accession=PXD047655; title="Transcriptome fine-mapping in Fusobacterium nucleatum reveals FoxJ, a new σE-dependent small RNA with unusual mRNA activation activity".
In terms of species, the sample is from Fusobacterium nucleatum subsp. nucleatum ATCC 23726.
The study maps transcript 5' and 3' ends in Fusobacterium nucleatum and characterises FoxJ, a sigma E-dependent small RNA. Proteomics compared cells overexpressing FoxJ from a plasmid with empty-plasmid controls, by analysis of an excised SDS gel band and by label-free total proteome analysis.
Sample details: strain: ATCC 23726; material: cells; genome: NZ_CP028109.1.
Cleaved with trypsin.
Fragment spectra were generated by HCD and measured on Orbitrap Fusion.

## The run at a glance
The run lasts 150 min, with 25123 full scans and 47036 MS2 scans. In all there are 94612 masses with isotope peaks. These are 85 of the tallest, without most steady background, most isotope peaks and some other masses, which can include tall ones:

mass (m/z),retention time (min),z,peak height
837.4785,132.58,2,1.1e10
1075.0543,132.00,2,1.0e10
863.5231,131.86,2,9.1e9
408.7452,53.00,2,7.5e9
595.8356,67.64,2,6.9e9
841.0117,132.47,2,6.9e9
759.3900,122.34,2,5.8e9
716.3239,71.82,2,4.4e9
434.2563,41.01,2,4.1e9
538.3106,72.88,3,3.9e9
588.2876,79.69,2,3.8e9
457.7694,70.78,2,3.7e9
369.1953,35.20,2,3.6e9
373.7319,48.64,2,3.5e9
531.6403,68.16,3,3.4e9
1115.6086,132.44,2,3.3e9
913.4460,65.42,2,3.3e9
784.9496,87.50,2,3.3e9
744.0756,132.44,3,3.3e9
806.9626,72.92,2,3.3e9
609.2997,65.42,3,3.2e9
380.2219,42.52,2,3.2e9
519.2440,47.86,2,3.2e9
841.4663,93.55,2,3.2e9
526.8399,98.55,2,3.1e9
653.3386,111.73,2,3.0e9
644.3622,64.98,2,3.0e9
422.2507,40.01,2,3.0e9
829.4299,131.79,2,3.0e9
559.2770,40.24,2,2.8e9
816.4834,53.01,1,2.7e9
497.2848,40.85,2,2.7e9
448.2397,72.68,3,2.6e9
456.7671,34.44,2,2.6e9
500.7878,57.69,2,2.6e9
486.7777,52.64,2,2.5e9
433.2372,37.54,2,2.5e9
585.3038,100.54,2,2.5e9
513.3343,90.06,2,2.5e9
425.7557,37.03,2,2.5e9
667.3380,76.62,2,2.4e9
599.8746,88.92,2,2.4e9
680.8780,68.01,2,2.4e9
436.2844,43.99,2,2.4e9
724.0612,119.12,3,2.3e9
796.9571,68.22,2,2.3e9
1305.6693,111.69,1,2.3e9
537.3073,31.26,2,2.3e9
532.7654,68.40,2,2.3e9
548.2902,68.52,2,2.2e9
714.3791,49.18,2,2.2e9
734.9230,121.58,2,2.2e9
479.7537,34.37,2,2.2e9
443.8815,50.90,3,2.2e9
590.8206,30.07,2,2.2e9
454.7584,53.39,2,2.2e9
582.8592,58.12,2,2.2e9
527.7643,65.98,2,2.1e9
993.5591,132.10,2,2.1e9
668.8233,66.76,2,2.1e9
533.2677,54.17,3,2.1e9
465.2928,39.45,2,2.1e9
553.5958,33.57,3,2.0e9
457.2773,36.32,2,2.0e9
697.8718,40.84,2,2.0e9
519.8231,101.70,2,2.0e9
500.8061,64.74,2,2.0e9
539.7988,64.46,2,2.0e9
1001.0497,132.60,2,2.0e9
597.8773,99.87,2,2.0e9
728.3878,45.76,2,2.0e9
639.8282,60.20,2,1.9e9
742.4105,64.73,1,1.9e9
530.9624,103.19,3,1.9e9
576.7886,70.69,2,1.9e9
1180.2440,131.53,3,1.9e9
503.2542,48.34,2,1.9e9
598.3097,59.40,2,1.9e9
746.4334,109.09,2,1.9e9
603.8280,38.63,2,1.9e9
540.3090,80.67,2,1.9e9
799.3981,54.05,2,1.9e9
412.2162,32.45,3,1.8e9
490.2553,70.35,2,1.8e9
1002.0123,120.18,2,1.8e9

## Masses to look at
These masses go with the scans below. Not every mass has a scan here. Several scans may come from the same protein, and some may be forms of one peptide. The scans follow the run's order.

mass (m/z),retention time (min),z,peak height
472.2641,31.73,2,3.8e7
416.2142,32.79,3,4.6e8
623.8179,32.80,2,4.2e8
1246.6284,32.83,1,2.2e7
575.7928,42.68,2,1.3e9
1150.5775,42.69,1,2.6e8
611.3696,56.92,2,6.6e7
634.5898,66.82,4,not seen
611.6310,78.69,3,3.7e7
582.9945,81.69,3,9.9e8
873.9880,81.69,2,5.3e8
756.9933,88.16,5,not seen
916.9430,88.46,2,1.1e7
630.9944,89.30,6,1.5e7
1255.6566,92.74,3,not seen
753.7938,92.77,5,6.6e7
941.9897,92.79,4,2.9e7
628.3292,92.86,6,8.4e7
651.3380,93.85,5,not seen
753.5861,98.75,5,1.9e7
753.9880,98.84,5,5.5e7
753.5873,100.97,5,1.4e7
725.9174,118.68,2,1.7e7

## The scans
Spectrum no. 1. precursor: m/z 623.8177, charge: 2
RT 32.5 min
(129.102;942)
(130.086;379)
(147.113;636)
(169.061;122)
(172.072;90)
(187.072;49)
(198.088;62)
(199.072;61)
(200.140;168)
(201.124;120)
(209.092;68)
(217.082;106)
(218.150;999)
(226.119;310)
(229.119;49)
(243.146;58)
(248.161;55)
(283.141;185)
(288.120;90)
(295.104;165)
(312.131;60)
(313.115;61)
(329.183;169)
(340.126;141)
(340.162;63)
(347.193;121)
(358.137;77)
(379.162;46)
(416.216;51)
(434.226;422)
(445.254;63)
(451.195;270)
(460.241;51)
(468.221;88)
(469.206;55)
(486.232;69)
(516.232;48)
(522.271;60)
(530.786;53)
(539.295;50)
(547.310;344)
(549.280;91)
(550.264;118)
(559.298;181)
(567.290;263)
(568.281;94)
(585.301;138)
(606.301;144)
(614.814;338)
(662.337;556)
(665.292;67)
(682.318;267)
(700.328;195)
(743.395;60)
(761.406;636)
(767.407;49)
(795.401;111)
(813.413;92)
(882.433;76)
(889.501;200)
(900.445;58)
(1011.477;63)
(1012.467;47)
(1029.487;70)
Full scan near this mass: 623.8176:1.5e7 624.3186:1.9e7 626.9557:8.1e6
Assignments: y1-H2O = 129.102, y1-NH3 = 130.086, y1 = 147.113, b2-H2O = 169.061, int(GN) = 172.072, b2 = 187.072, int(SE-H2O) = 199.072, y2-H2O = 200.140, y2-NH3 = 201.124, int(SE) = 217.082, y2 = 218.150, int(DI) = 229.119, int(NK) = 243.146, int(SEA) = 288.120, y3-H2O = 329.183, b4-H2O = 340.126, y3 = 347.193, b4 = 358.137, y4-H2O = 416.216, y4 = 434.226, y8++ = 445.254, b5-H2O = 468.221, b5-NH3 = 469.206, b5 = 486.232, y10-NH3++ = 522.271, y10++ = 530.786, y5 = 547.310, y11++ = 559.298, b6-H2O = 567.290, b6 = 585.301, p-H2O++ = 614.814, y6 = 662.337, b7-H2O = 682.318, b7 = 700.328, y7-H2O = 743.395, y7 = 761.406, b8-H2O = 795.401, b8 = 813.413, b9-H2O = 882.433, y8 = 889.501, b9 = 900.445, b10-H2O = 1011.477, b10-NH3 = 1012.467, b10 = 1029.487
Shortlist:
1) EGGNKVDISEAK: confident

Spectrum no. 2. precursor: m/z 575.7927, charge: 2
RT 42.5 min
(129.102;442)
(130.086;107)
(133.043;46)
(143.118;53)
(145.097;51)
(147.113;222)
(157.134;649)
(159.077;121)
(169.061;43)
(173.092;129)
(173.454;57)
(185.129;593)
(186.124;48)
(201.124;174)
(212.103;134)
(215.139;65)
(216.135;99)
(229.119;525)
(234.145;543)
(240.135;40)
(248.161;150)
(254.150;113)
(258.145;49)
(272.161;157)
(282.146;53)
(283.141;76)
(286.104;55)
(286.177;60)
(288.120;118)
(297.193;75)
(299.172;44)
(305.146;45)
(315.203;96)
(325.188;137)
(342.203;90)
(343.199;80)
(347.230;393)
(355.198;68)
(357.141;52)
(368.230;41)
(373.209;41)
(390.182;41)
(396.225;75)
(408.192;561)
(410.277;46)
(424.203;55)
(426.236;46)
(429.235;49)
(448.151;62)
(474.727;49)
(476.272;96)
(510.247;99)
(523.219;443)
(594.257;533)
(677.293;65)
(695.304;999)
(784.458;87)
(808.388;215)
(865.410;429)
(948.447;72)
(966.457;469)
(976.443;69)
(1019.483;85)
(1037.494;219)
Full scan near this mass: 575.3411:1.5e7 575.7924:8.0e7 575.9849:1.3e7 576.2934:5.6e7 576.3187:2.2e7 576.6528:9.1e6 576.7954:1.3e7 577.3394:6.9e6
Assignments: y1-H2O = 129.102, y1-NH3 = 130.086, imm. C(cam) = 133.043, int(AT-CO) = 145.097, y1 = 147.113, a2 = 157.134, int(TG) = 159.077, int(AT) = 173.092, b2 = 185.129, int(LT) = 215.139, y2 = 248.161, int(TGL-H2O) = 254.150, int(TGL) = 272.161, b3 = 286.177, int(TAD) = 288.120, a4 = 315.203, b4-H2O = 325.188, b4 = 343.199, int(TGLT) = 373.209, y3-H2O = 390.182, y3 = 408.192, y8-H2O++ = 424.203, int(TADC[+57.0215]) = 448.151, y9-H2O++ = 474.727, y10-H2O++ = 510.247, y4 = 523.219, y5 = 594.257, y6-H2O = 677.293, y6 = 695.304, y7 = 808.388, y8 = 865.410, y9-H2O = 948.447, y9 = 966.457, y10-H2O = 1019.483, y10 = 1037.494
Shortlist:
1) IATGLTADC[+57.0215]TK: confident

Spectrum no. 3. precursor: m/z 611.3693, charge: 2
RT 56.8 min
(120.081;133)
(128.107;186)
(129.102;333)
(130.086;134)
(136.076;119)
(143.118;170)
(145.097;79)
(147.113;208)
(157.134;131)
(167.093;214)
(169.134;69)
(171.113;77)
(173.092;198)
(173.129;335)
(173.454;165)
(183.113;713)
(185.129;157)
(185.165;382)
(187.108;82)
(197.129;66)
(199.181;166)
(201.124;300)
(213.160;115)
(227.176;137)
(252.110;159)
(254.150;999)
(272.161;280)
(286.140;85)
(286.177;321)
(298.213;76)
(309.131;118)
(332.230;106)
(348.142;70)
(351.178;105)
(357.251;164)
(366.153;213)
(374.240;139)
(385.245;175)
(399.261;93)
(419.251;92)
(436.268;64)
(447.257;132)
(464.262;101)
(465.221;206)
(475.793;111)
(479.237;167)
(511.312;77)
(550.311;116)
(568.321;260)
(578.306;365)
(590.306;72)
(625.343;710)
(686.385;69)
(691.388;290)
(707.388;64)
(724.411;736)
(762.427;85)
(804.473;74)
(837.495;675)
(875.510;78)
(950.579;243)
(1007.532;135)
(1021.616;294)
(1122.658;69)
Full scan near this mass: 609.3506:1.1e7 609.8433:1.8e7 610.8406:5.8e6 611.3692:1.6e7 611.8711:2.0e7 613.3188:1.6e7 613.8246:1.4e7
Assignments: y1-H2O = 129.102, y1-NH3 = 130.086, int(TA-CO) = 145.097, y1 = 147.113, int(AL-CO) = 157.134, int(TA) = 173.092, a2 = 173.129, b2-H2O = 183.113, int(AL) = 185.129, int(LV-CO) = 185.165, int(LL-CO) = 199.181, b2 = 201.124, int(LV) = 213.160, int(LL) = 227.176, int(GH[+57.0215]) = 252.110, b3-H2O = 254.150, b3 = 272.161, int(TAL) = 286.177, int(ALL) = 298.213, int(H[+57.0215]N) = 309.131, int(VGH[+57.0215]) = 351.178, a4 = 357.251, int(GH[+57.0215]N) = 366.153, y3 = 374.240, b4 = 385.245, int(TALL) = 399.261, y7++ = 419.251, int(LVGH[+57.0215]) = 464.262, int(VGH[+57.0215]N) = 465.221, y8++ = 475.793, int(GH[+57.0215]NI) = 479.237, y9++ = 511.312, y4-H2O = 550.311, y4 = 568.321, y5 = 625.343, y6-NH3 = 707.388, y6 = 724.411, y7 = 837.495, y8 = 950.579, y9 = 1021.616, y10 = 1122.658
Shortlist:
1) VTALLVGH[+57.0215]NIK: probable

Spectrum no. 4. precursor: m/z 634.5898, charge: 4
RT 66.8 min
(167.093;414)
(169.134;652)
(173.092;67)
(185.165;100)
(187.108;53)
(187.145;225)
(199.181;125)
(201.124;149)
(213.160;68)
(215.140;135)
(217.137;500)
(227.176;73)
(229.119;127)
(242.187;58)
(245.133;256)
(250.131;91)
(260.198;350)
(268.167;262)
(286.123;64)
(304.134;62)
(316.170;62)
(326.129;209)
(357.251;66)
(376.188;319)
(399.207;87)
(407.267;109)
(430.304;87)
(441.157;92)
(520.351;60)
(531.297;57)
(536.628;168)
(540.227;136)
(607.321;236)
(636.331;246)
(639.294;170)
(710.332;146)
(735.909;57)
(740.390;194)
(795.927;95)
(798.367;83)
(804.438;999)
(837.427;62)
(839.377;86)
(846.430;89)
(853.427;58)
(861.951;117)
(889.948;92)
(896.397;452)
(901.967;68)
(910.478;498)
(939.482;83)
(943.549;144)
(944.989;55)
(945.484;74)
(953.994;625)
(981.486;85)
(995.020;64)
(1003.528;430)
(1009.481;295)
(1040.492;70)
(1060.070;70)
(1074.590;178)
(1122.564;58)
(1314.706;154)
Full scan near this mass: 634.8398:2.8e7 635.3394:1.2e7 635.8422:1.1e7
Assignments: int(AT) = 173.092, int(IV-CO) = 185.165, int(VS) = 187.108, int(TI-CO) = 187.145, int(TV) = 201.124, int(IV) = 213.160, int(TI) = 215.140, a2 = 217.137, b2 = 245.133, int(MAT-H2O) = 286.123, int(MAT) = 304.134, b3 = 316.170, b4-H2O = 399.207, y5 = 531.297, y14+++ = 536.628, y16+++ = 607.321, y17+++ = 636.331, y13++ = 735.909, y14-NH3++ = 795.927, y14++ = 804.438, y15++ = 861.951, y16-NH3++ = 901.967, y16++ = 910.478, y17-H2O++ = 944.989, y17-NH3++ = 945.484, y17++ = 953.994, y18-NH3++ = 995.020, y18++ = 1003.528, y19++ = 1060.070, y12 = 1314.706
Shortlist:
1) LMATIVSPDHRPQMATVRPGVMK: confident

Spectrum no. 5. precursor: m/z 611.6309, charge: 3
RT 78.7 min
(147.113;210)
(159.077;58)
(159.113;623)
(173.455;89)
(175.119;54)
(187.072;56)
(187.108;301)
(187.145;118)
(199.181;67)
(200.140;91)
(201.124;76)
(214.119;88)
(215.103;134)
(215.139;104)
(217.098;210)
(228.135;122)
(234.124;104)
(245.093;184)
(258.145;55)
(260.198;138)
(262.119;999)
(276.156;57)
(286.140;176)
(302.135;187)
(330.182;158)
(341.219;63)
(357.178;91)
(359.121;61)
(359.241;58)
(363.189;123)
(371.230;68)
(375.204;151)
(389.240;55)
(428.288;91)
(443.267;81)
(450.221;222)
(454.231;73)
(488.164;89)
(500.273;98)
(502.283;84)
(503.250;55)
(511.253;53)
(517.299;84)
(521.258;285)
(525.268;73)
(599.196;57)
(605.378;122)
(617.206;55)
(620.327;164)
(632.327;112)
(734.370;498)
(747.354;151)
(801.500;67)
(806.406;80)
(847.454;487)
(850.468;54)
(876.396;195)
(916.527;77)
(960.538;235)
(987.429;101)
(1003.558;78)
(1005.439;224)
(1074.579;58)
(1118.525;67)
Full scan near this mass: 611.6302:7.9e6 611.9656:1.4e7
Assignments: y1 = 147.113, a2 = 159.113, b2 = 187.108, int(AAA) = 214.119, y2 = 260.198, int(DVA) = 286.140, b3 = 302.135, int(DVAA) = 357.178, int(DDQ) = 359.121, y3-H2O = 371.230, y3 = 389.240, b5-H2O = 454.231, int(EDDQ) = 488.164, y4-NH3 = 500.273, y14+++ = 511.253, y4 = 517.299, b6-H2O = 525.268, y5 = 632.327, y6 = 747.354, y7 = 876.396, y8-H2O = 987.429, y8 = 1005.439, y9 = 1118.525
Shortlist:
1) SVDVAAATLEEDDQELK: confident
Likely also present: FNIINVASSEK (2+, m/z 611.33): b2 = 262.119, y2 = 276.156, y3 = 363.189, b3 = 375.204, y4 = 450.221, y5 = 521.258, y6 = 620.327, y7 = 734.370, y8 = 847.454, y9 = 960.538, y10 = 1074.579

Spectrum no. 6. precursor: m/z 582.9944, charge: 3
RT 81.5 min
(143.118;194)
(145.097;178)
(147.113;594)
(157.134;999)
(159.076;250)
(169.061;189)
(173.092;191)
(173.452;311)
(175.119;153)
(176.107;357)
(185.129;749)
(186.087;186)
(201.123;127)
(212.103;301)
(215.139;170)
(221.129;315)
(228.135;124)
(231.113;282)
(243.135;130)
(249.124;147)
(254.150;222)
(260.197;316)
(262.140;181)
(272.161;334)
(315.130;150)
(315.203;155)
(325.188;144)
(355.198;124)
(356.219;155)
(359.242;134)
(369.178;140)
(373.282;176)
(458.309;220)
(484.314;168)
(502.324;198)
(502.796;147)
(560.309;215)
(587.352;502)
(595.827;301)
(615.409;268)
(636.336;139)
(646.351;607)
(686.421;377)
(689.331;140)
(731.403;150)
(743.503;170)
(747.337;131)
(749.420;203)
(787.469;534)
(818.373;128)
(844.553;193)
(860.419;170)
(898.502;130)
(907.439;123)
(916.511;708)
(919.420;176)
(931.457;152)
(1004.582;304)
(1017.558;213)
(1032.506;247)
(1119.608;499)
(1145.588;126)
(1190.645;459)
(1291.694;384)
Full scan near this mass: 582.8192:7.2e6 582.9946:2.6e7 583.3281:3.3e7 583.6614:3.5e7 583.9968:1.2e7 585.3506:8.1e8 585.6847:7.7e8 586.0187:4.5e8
Compared with scan 2, this peptide measures about 596.39 Da heavier. Shared peaks include scan 2's b2 and y1. Shifted by that mass: that scan's y2 to 844.553 (y7 here), y3 to 1004.582 (y8 here), y4 to 1119.608 (y9 here), y5 to 1190.645 (y10 here), y6 to 1291.694 (y11 here).
Assignments: int(AT-CO) = 145.097, y1 = 147.113, a2 = 157.134, int(TG) = 159.076, int(AT) = 173.092, b2 = 185.129, int(LT) = 215.139, int(LE) = 243.135, int(TGL-H2O) = 254.150, y2 = 260.197, int(TGL) = 272.161, b4-H2O = 325.188, int(LEL) = 356.219, y3 = 373.282, y4-H2O = 484.314, y4 = 502.324, y8++ = 502.796, y9++ = 560.309, y10++ = 595.827, y5 = 615.409, y11++ = 646.351, y13++ = 731.403, y6 = 743.503, y7 = 844.553, y8 = 1004.582, y9 = 1119.608, y10 = 1190.645, y11 = 1291.694
Shortlist:
1) IATGLTADC[+57.0215]TKLELLK: confident

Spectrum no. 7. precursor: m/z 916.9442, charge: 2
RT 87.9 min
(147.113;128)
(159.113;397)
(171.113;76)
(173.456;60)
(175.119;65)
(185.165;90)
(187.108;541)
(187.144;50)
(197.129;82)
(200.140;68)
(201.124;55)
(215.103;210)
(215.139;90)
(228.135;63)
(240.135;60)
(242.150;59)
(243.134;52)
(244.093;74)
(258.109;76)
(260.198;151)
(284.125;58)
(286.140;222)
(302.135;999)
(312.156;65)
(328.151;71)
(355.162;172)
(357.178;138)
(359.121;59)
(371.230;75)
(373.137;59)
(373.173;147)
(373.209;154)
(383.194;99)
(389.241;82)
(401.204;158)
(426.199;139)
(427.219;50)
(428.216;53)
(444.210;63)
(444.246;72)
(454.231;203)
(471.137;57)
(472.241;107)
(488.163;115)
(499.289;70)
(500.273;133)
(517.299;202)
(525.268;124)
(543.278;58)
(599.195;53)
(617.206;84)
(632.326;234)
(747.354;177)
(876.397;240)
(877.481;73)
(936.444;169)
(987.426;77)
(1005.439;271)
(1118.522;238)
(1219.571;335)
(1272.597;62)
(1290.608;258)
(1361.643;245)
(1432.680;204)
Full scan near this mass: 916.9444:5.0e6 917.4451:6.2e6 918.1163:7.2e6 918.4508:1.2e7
The same neutral mass as scan 5, at another charge, but 9 min later. Shared peaks include scan 5's y2, y3, y4, y5, y6, y7, y8 and y9.
Assignments: y1 = 147.113, a2 = 159.113, int(VA) = 171.113, b2 = 187.108, int(TL-CO) = 187.144, int(TL-H2O) = 197.129, int(VD) = 215.103, int(TL) = 215.139, int(VAA) = 242.150, int(LE) = 243.134, int(DQ) = 244.093, int(QE) = 258.109, y2 = 260.198, b3-H2O = 284.125, int(DVA) = 286.140, b3 = 302.135, int(DVAA) = 357.178, int(DDQ) = 359.121, y3-H2O = 371.230, int(DQE) = 373.137, a4 = 373.209, b4-H2O = 383.194, y3 = 389.241, b4 = 401.204, a5 = 444.246, b5-H2O = 454.231, b5 = 472.241, int(EDDQ) = 488.163, y4-H2O = 499.289, y4-NH3 = 500.273, y4 = 517.299, b6-H2O = 525.268, b6 = 543.278, y5 = 632.326, y6 = 747.354, y7 = 876.397, y8-H2O = 987.426, y8 = 1005.439, y9 = 1118.522, y10 = 1219.571, y11-H2O = 1272.597, y11 = 1290.608, y12 = 1361.643, y13 = 1432.680
Shortlist:
1) SVDVAAATLEEDDQELK: confident

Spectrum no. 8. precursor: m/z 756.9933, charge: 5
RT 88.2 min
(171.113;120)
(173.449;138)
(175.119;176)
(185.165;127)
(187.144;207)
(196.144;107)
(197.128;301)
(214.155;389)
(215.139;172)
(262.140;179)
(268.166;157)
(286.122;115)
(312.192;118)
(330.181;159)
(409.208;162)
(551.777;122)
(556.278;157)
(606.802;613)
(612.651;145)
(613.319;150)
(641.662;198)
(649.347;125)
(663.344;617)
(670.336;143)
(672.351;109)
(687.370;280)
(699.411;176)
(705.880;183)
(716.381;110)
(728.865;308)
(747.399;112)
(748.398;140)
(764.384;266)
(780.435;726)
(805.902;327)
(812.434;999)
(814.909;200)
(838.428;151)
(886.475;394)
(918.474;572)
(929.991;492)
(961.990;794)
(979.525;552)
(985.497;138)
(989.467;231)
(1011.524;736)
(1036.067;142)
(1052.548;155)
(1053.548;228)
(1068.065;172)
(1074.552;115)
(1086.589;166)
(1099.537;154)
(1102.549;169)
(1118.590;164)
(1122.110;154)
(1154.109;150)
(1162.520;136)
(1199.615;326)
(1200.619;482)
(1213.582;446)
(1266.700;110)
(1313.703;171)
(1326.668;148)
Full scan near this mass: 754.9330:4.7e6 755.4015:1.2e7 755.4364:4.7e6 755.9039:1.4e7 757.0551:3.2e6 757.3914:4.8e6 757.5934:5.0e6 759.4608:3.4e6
Assignments: int(LG) = 171.113, int(TI-CO) = 187.144, int(TI-H2O) = 197.128, a2 = 214.155, int(TI) = 215.139, b12-H2O++ = 606.802, y16+++ = 612.651, y17+++ = 641.662, b13-H2O++ = 663.344, b6-NH3 = 670.336, b13++ = 672.351, b14-H2O++ = 728.865, b15-H2O++ = 764.384, y14-CH4SO++ = 780.435, y14++ = 812.434, b16-H2O++ = 814.909, b8-NH3 = 838.428, y16-CH4SO++ = 886.475, y16++ = 918.474, b18++ = 929.991, y17++ = 961.990, y18-CH4SO++ = 979.525, b9-NH3 = 985.497, y18++ = 1011.524, y19-CH4SO++ = 1036.067, y19++ = 1068.065, y20-CH4SO++ = 1086.589, b11-NH3 = 1099.537, y20++ = 1118.590, y21-CH4SO++ = 1122.110, y21++ = 1154.109, b12-NH3 = 1213.582, y12-CH4SO = 1266.700, b13-NH3 = 1326.668
Shortlist:
1) QLGMTRPAFGGNLMATIVSPDHRPQMATVRPGVM[+15.9949]K: possible
2) QLGMTRPAFGGNLMATIVSPDHRPQM[+15.9949]ATVRPGVMK: unlikely
Too few site-determining ions to place the modification firmly.

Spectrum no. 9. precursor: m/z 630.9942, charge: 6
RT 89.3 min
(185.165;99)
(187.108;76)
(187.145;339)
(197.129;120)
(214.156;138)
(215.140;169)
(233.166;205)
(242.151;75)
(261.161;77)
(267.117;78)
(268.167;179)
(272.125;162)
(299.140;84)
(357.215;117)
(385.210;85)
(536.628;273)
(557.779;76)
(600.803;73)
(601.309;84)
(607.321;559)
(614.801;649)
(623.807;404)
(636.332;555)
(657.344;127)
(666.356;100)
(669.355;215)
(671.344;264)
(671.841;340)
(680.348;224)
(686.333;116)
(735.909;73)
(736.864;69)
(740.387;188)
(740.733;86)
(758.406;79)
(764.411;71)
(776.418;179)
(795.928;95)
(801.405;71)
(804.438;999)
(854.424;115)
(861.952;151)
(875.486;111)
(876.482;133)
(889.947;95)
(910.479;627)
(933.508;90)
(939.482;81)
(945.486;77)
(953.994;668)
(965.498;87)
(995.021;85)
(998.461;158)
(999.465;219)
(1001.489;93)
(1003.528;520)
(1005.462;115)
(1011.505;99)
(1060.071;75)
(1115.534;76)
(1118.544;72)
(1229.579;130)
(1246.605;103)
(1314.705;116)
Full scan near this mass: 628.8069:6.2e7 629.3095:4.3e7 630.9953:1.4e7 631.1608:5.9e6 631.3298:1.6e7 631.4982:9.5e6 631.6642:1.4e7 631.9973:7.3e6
Compared with scan 4, this peptide measures about 1245.59 Da heavier. Recurring here: scan 4's y14+++, y15++, y16++, y16+++, y17++, y17+++, y18++ and y19++.
Assignments: int(VS) = 187.108, int(TI-CO) = 187.145, int(TI-H2O) = 197.129, a2 = 214.156, int(TI) = 215.140, b2 = 242.151, y14+++ = 536.628, b11-H2O++ = 557.779, y16+++ = 607.321, b12-H2O++ = 614.801, b12++ = 623.807, y17+++ = 636.332, y18+++ = 669.355, b13-H2O++ = 671.344, b13-NH3++ = 671.841, b13++ = 680.348, b6-NH3 = 686.333, y13++ = 735.909, b14-H2O++ = 736.864, y20+++ = 740.733, y21+++ = 764.411, y14-NH3++ = 795.928, y14++ = 804.438, b8-NH3 = 854.424, y15++ = 861.952, y16++ = 910.479, y17-NH3++ = 945.486, y17++ = 953.994, y18-NH3++ = 995.021, b9-NH3 = 1001.489, y18++ = 1003.528, y19++ = 1060.071, b11-NH3 = 1115.534, b12-NH3 = 1229.579, b12 = 1246.605, y12 = 1314.705
Shortlist:
1) QLGM[+15.9949]TRPAFGGNLMATIVSPDHRPQMATVRPGVMK: probable

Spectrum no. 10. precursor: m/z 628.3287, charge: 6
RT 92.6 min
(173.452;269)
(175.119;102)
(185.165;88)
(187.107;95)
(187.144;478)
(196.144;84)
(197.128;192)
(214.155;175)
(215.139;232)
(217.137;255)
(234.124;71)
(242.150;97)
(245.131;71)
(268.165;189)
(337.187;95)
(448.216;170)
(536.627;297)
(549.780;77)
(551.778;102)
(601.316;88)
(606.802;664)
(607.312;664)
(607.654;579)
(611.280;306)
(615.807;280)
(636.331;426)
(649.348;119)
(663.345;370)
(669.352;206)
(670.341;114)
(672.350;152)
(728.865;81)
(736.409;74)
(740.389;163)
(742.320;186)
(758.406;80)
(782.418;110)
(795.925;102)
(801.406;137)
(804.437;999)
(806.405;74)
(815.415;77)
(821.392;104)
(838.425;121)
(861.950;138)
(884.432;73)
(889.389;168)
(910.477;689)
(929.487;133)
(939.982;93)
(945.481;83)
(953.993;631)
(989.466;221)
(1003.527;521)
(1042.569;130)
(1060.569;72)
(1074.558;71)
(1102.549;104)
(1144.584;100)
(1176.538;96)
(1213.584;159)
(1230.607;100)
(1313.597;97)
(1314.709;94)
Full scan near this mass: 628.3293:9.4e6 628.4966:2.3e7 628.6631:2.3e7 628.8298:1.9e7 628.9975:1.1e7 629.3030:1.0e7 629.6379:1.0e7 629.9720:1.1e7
Against scan 9, this peptide measures about 15.99 Da lighter. Shared peaks include scan 9's y14++, y14+++, y15++, y16++, y17++, y17+++, y18++ and y18+++. Moved by the same mass, divided by the ion's charge: that scan's b12 to 1230.607, b12++ to 615.807, b13++ to 672.350.
Assignments: int(VS) = 187.107, int(TI-CO) = 187.144, int(TI-H2O) = 197.128, a2 = 214.155, int(TI) = 215.139, int(LM-CO) = 217.137, b2 = 242.150, int(LM) = 245.131, y14+++ = 536.627, b11-H2O++ = 549.780, b12-H2O++ = 606.802, b12++ = 615.807, y17+++ = 636.331, y12-NH3++ = 649.348, b13-H2O++ = 663.345, y18+++ = 669.352, b6-NH3 = 670.341, b13++ = 672.350, b14-H2O++ = 728.865, y14-NH3++ = 795.925, y14++ = 804.437, b8-NH3 = 838.425, y15++ = 861.950, y16++ = 910.477, y17-NH3++ = 945.481, y17++ = 953.993, y18++ = 1003.527, b12-NH3 = 1213.584, b12 = 1230.607, y12 = 1314.709
Shortlist:
1) QLGMTRPAFGGNLMATIVSPDHRPQMATVRPGVMK: probable

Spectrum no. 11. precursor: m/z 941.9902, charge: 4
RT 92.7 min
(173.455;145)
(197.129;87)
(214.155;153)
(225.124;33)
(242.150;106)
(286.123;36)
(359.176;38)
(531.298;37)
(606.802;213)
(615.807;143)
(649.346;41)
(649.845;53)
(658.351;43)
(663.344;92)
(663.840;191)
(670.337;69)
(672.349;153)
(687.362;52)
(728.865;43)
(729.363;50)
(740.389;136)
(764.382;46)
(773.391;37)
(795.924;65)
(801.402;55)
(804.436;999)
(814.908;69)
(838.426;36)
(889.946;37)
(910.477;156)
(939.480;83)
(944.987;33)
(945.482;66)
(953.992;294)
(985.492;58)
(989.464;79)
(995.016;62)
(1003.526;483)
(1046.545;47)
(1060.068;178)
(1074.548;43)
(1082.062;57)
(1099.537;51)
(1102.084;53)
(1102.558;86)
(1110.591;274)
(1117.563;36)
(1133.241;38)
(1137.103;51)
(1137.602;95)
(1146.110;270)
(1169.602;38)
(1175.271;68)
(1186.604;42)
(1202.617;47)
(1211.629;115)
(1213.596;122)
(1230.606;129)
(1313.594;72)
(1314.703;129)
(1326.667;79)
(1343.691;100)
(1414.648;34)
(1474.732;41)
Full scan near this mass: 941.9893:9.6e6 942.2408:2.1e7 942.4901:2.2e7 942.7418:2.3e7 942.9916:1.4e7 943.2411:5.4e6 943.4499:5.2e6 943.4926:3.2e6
The same neutral mass as scan 10, at another charge and at about the same time. Shared peaks include that scan's b12, b12++, b13++, y12, y14++, y16++, y17++ and y18++.
Assignments: a2 = 214.155, b2-NH3 = 225.124, b2 = 242.150, int(NLM) = 359.176, y5 = 531.298, b12-H2O++ = 606.802, b12++ = 615.807, y12-NH3++ = 649.346, y12-NH3++ isotope = 649.845, b13-H2O++ = 663.344, b13-NH3++ = 663.840, b6-NH3 = 670.337, b13++ = 672.349, b6 = 687.362, b14-H2O++ = 728.865, b14-NH3++ = 729.363, b15-H2O++ = 764.382, b15++ = 773.391, y14-NH3++ = 795.924, y14++ = 804.436, b16-H2O++ = 814.908, b8-NH3 = 838.426, y16++ = 910.477, y17-H2O++ = 944.987, y17-NH3++ = 945.482, y17++ = 953.992, b9-NH3 = 985.492, y18-NH3++ = 995.016, y18++ = 1003.526, y19++ = 1060.068, b11-NH3 = 1099.537, y20-NH3++ = 1102.084, y20++ = 1110.591, y21-H2O++ = 1137.103, y21-NH3++ = 1137.602, y21++ = 1146.110, y33+++ = 1175.271, y22-H2O++ = 1202.617, y22++ = 1211.629, b12 = 1230.606, y12 = 1314.703, b13-NH3 = 1326.667, b13 = 1343.691, b14 = 1474.732
Shortlist:
1) QLGMTRPAFGGNLMATIVSPDHRPQMATVRPGVMK: probable

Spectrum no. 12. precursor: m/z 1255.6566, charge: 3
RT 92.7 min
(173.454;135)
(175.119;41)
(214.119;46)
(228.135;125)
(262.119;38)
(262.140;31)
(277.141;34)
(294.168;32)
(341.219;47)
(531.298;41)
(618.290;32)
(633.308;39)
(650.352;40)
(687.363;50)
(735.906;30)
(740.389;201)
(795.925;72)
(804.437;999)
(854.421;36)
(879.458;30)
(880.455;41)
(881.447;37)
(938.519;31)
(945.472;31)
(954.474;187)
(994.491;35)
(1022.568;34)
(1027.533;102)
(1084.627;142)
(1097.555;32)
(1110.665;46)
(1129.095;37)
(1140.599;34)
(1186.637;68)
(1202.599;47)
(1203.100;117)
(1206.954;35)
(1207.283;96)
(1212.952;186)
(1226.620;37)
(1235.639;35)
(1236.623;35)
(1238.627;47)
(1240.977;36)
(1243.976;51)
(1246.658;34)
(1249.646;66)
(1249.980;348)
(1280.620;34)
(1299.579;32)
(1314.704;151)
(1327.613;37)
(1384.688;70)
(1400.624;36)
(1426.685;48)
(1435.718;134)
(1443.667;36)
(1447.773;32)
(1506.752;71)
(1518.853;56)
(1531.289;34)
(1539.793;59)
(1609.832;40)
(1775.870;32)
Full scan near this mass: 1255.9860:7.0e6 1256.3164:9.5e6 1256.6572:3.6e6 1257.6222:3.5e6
The same neutral mass as scan 11, in a different charge state and at about the same time. The peaks in common include that scan's b6, y5, y12 and y14++.
Assignments: int(NL) = 228.135, int(FGG) = 262.119, int(HR) = 294.168, y5 = 531.298, b6 = 687.363, y13++ = 735.906, y14-NH3++ = 795.925, y14++ = 804.437, b17++ = 880.455, y17-NH3++ = 945.472, p-H2O+++ = 1249.646, p-NH3+++ = 1249.980, y12 = 1314.704, b29++ = 1539.793
Shortlist:
1) QLGMTRPAFGGNLMATIVSPDHRPQMATVRPGVMK: possible

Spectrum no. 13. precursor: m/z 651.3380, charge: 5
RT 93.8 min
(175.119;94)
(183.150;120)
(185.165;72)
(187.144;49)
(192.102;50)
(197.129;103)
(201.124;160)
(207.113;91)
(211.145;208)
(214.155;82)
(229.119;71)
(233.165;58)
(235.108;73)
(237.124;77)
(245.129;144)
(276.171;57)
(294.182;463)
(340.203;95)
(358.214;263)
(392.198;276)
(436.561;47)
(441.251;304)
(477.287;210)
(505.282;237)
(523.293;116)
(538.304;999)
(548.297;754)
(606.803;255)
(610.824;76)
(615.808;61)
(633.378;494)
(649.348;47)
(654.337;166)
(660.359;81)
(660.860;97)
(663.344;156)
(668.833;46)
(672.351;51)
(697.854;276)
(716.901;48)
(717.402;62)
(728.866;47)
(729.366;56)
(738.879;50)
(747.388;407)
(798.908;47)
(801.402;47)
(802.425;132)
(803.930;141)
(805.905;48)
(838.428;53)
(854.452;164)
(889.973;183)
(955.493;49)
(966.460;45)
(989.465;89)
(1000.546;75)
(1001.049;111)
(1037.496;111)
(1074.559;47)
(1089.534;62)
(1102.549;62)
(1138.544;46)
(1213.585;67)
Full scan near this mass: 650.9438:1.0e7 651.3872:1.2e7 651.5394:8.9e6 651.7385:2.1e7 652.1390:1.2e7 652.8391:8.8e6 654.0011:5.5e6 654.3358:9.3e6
Against scan 10, this peptide measures about 512.27 Da lighter. Shared peaks include that scan's b12++ and b13++. Moved by the same mass, divided by the ion's charge: that scan's y12 to 802.425 (y7 here), y14++ to 548.297 (y9++ here), y16++ to 654.337 (y11++ here), y17++ to 697.854 (y12++ here), y18++ to 747.388 (y13++ here).
Assignments: y1 = 175.119, a2 = 214.155, y3-NH3 = 358.214, y11+++ = 436.561, y9++ = 548.297, b12-H2O++ = 606.803, b12++ = 615.808, y11++ = 654.337, b13-H2O++ = 663.344, b13++ = 672.351, y12++ = 697.854, b14-H2O++ = 728.866, b14-H2O++ isotope = 729.366, y13-NH3++ = 738.879, y13++ = 747.388, y7 = 802.425, y14++ = 803.930, b8-NH3 = 838.428, y15++ = 854.452, y16++ = 889.973, y17++ = 955.493, b12-NH3 = 1213.585
Shortlist:
1) QLGMTRPAFGGNLMATIVSPDHRPQMATVR: probable

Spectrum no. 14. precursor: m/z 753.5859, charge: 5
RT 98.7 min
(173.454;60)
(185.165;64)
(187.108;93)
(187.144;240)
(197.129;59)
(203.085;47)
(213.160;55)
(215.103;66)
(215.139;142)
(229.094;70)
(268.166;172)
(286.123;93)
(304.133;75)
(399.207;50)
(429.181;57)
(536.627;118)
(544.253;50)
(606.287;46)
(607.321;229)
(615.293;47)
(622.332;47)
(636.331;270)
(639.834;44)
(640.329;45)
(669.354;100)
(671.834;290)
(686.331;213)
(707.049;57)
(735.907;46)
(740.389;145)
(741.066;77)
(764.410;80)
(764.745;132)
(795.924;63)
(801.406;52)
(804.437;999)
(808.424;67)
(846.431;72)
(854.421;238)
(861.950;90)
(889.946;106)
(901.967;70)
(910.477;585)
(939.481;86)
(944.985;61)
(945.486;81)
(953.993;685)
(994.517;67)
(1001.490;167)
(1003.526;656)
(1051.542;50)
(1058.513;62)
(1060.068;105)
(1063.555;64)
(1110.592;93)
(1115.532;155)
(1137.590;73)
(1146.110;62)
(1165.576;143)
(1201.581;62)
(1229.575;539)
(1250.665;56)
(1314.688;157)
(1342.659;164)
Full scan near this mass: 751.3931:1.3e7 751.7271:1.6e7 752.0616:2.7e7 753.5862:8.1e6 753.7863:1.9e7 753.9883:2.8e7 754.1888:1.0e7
Relative to scan 9, the neutral mass is about 17.03 Da lighter. Shared peaks include that scan's y16++, y16+++, y17++, y17+++, y18++, y18+++, y19++ and y21+++. Moved by the same mass, divided by the ion's charge: scan 9's b12 to 1229.575, b12++ to 615.293, b13++ to 671.834.
Assignments: int(IV-CO) = 185.165, int(VS) = 187.108, int(TI-CO) = 187.144, a2 = 197.129, int(MA) = 203.085, int(IV) = 213.160, int(TI) = 215.139, int(GGN) = 229.094, int(MAT-H2O) = 286.123, int(MAT) = 304.133, b4 = 429.181, y14+++ = 536.627, int(PAFGGN) = 544.253, b12-H2O++ = 606.287, y16+++ = 607.321, b12++ = 615.293, b6-CH4SO = 622.332, y17+++ = 636.331, y18+++ = 669.354, b13++ = 671.834, b6 = 686.331, y19+++ = 707.049, y13++ = 735.907, y21+++ = 764.410, y21+++ isotope = 764.745, y14-NH3++ = 795.924, y14++ = 804.437, b8 = 854.421, y15++ = 861.950, y16-NH3++ = 901.967, y16++ = 910.477, y17-H2O++ = 944.985, y17-NH3++ = 945.486, y17++ = 953.993, y28+++ = 994.517, b9 = 1001.490, y18++ = 1003.526, b10 = 1058.513, y19++ = 1060.068, y20++ = 1110.592, b11 = 1115.532, y21-NH3++ = 1137.590, y21++ = 1146.110, b12-CH4SO = 1165.576, a12 = 1201.581, b12 = 1229.575, b13 = 1342.659
Shortlist:
1) [-17.0265]-QLGM[+15.9949]TRPAFGGNLMATIVSPDHRPQMATVRPGVMK: confident

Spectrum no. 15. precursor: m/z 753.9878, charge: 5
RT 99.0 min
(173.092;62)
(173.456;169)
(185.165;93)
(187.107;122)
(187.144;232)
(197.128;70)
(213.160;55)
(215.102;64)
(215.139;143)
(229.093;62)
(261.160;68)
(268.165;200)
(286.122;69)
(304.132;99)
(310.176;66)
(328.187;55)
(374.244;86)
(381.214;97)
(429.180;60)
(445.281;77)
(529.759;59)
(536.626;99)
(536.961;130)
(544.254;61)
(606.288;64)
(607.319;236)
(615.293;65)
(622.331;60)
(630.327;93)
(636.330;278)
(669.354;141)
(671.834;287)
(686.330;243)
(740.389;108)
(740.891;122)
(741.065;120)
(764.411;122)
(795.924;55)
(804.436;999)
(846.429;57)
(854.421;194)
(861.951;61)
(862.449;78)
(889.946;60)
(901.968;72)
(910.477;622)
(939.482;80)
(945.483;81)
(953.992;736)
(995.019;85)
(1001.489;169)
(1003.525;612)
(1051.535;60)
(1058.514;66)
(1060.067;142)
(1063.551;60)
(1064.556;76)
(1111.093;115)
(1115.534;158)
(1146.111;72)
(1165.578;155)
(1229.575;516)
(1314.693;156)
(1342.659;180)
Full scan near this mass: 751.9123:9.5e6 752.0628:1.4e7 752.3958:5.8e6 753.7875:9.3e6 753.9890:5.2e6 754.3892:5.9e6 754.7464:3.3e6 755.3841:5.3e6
Assignments: int(AT) = 173.092, int(IV-CO) = 185.165, int(VS) = 187.107, int(TI-CO) = 187.144, int(TI-H2O) = 197.128, int(IV) = 213.160, int(TI) = 215.139, int(MAT-H2O) = 286.122, int(MAT) = 304.132, y14+++ = 536.626, y14+++ isotope = 536.961, y16+++ = 607.319, y17+++ = 636.330, y18+++ = 669.354, y21+++ = 764.411, y14-NH3++ = 795.924, y14++ = 804.436, y15++ = 861.951, y15++ isotope = 862.449, y16-NH3++ = 901.968, y16++ = 910.477, y17-NH3++ = 945.483, y17++ = 953.992, y18-NH3++ = 995.019, y18++ = 1003.525, y19++ = 1060.067, y21++ = 1146.111, y12 = 1314.693
Shortlist:
1) QLGMTRPAFGGN[+0.9840]LMATIVSPDHRPQMATVRPGVMK: possible
2) Q[+0.9840]LGMTRPAFGGNLMATIVSPDHRPQMATVRPGVMK: unlikely
Too few site-determining ions to place the modification firmly.

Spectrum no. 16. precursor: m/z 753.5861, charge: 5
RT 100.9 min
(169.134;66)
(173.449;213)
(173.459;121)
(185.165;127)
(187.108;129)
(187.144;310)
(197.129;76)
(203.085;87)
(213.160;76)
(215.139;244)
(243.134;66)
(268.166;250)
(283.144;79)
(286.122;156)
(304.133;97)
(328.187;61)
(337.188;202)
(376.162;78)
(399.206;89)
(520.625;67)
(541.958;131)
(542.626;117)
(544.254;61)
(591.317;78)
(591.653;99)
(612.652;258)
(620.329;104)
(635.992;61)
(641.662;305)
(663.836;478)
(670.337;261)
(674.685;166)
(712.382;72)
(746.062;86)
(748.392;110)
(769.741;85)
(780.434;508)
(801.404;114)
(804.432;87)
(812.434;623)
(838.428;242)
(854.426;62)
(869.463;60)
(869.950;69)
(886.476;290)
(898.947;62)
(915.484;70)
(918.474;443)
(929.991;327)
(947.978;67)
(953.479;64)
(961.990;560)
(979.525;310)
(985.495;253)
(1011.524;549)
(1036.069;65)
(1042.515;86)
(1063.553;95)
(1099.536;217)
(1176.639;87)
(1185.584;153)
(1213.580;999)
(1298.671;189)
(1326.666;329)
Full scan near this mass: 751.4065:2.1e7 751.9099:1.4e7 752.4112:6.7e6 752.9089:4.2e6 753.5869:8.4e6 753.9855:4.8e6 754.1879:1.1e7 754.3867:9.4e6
Assignments: int(IV-CO) = 185.165, int(VS) = 187.108, int(TI-CO) = 187.144, a2 = 197.129, int(MA) = 203.085, int(IV) = 213.160, int(TI) = 215.139, int(MAT-H2O) = 286.122, int(MAT) = 304.133, int(FGGN) = 376.162, y14+++ = 541.958, int(PAFGGN) = 544.254, y16+++ = 612.652, y17+++ = 641.662, b13++ = 663.836, b6 = 670.337, y18+++ = 674.685, y19+++ = 712.382, y20+++ = 746.062, y21+++ = 769.741, y14-CH4SO++ = 780.434, y14++ = 812.434, b8 = 838.428, y15++ = 869.950, y8-NH3 = 886.476, y16++ = 918.474, y17-CH4SO++ = 929.991, y17-NH3++ = 953.479, y17++ = 961.990, y18-CH4SO++ = 979.525, b9 = 985.495, y18++ = 1011.524, b10 = 1042.515, b11 = 1099.536, a12 = 1185.584, b12 = 1213.580, a13 = 1298.671, b13 = 1326.666
Shortlist:
1) [-17.0265]-QLGMTRPAFGGNLMATIVSPDHRPQMATVRPGVM[+15.9949]K: possible
2) [-17.0265]-QLGMTRPAFGGNLMATIVSPDHRPQM[+15.9949]ATVRPGVMK: unlikely
Too few site-determining ions to place the modification firmly.

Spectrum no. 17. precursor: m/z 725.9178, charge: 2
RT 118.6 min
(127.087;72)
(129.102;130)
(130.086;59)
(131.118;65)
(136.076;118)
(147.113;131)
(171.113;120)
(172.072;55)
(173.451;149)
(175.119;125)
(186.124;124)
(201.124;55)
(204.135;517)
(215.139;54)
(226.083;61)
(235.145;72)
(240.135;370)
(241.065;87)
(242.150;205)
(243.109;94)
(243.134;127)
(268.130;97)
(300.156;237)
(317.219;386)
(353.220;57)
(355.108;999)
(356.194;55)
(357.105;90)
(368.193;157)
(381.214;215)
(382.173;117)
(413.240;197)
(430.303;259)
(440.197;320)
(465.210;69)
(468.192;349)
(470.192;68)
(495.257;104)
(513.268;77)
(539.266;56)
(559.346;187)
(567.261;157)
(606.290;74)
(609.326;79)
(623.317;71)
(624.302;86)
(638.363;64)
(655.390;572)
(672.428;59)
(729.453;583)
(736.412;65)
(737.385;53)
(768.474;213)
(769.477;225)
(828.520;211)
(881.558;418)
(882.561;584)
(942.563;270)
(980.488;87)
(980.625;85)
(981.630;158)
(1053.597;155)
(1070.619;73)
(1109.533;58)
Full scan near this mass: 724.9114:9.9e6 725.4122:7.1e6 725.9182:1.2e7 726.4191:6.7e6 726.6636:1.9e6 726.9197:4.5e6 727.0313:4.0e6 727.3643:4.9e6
Assignments: y1-H2O = 129.102, y1-NH3 = 130.086, y1 = 147.113, y2-H2O = 186.124, y2 = 204.135, a3 = 240.135, b3 = 268.130, int(GLE) = 300.156, y3 = 317.219, a4 = 353.220, int(LQN) = 356.194, b4 = 381.214, int(GLEL) = 413.240, y4 = 430.303, y5 = 559.346, b6-NH3 = 606.290, b6 = 623.317, y6 = 672.428, y7 = 729.453, y8 = 828.520, y9 = 942.563, y10-NH3 = 1053.597, y10 = 1070.619
Shortlist:
1) D[-18.0106]GILQNVGLELLGK: probable

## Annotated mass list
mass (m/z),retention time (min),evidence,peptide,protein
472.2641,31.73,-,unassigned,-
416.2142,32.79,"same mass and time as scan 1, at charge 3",EGGNKVDISEAK,etfA
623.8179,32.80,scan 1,EGGNKVDISEAK,etfA
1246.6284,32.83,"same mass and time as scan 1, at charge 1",EGGNKVDISEAK,etfA
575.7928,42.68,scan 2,IATGLTADC[+57.0215]TK,etfA
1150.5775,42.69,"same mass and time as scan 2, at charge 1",IATGLTADC[+57.0215]TK,etfA
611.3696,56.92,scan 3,VTALLVGH[+57.0215]NIK,etfA
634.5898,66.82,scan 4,LMATIVSPDHRPQMATVRPGVMK,etfA
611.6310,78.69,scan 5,SVDVAAATLEEDDQELK,etfA
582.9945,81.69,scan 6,IATGLTADC[+57.0215]TKLELLK,etfA
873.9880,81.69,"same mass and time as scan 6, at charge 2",IATGLTADC[+57.0215]TKLELLK,etfA
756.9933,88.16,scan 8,QLGMTRPAFGGNLMATIVSPDHRPQMATVRPGVM[+15.9949]K (site uncertain),etfA
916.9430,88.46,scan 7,SVDVAAATLEEDDQELK,etfA
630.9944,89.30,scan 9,QLGM[+15.9949]TRPAFGGNLMATIVSPDHRPQMATVRPGVMK,etfA
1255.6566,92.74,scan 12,QLGMTRPAFGGNLMATIVSPDHRPQMATVRPGVMK (uncertain),"etfA, if the peptide is right"
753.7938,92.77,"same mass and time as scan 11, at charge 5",QLGMTRPAFGGNLMATIVSPDHRPQMATVRPGVMK,etfA
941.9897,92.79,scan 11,QLGMTRPAFGGNLMATIVSPDHRPQMATVRPGVMK,etfA
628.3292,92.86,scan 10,QLGMTRPAFGGNLMATIVSPDHRPQMATVRPGVMK,etfA
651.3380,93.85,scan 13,QLGMTRPAFGGNLMATIVSPDHRPQMATVR,etfA
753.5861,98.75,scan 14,[-17.0265]-QLGM[+15.9949]TRPAFGGNLMATIVSPDHRPQMATVRPGVMK,etfA
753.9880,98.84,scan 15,QLGMTRPAFGGN[+0.9840]LMATIVSPDHRPQMATVRPGVMK (only a guess),"etfA, if the peptide is right"
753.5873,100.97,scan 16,[-17.0265]-QLGMTRPAFGGNLMATIVSPDHRPQMATVRPGVM[+15.9949]K (site uncertain),etfA
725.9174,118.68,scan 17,D[-18.0106]GILQNVGLELLGK,etfA

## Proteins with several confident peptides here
- Scans 1, 2, 3, 4, 5, 6, 7, 8, 9, 10, 11, 13, 14, 16 and 17: 9 peptides of Electron transfer flavoprotein FAD-binding domain protein (etfA, D5RDU7). These scans cover residues 17-30, 64-80, 96-106, 171-186, 191-225 and 259-270 of its 391 residues. Scans 12 and 15 may belong here too.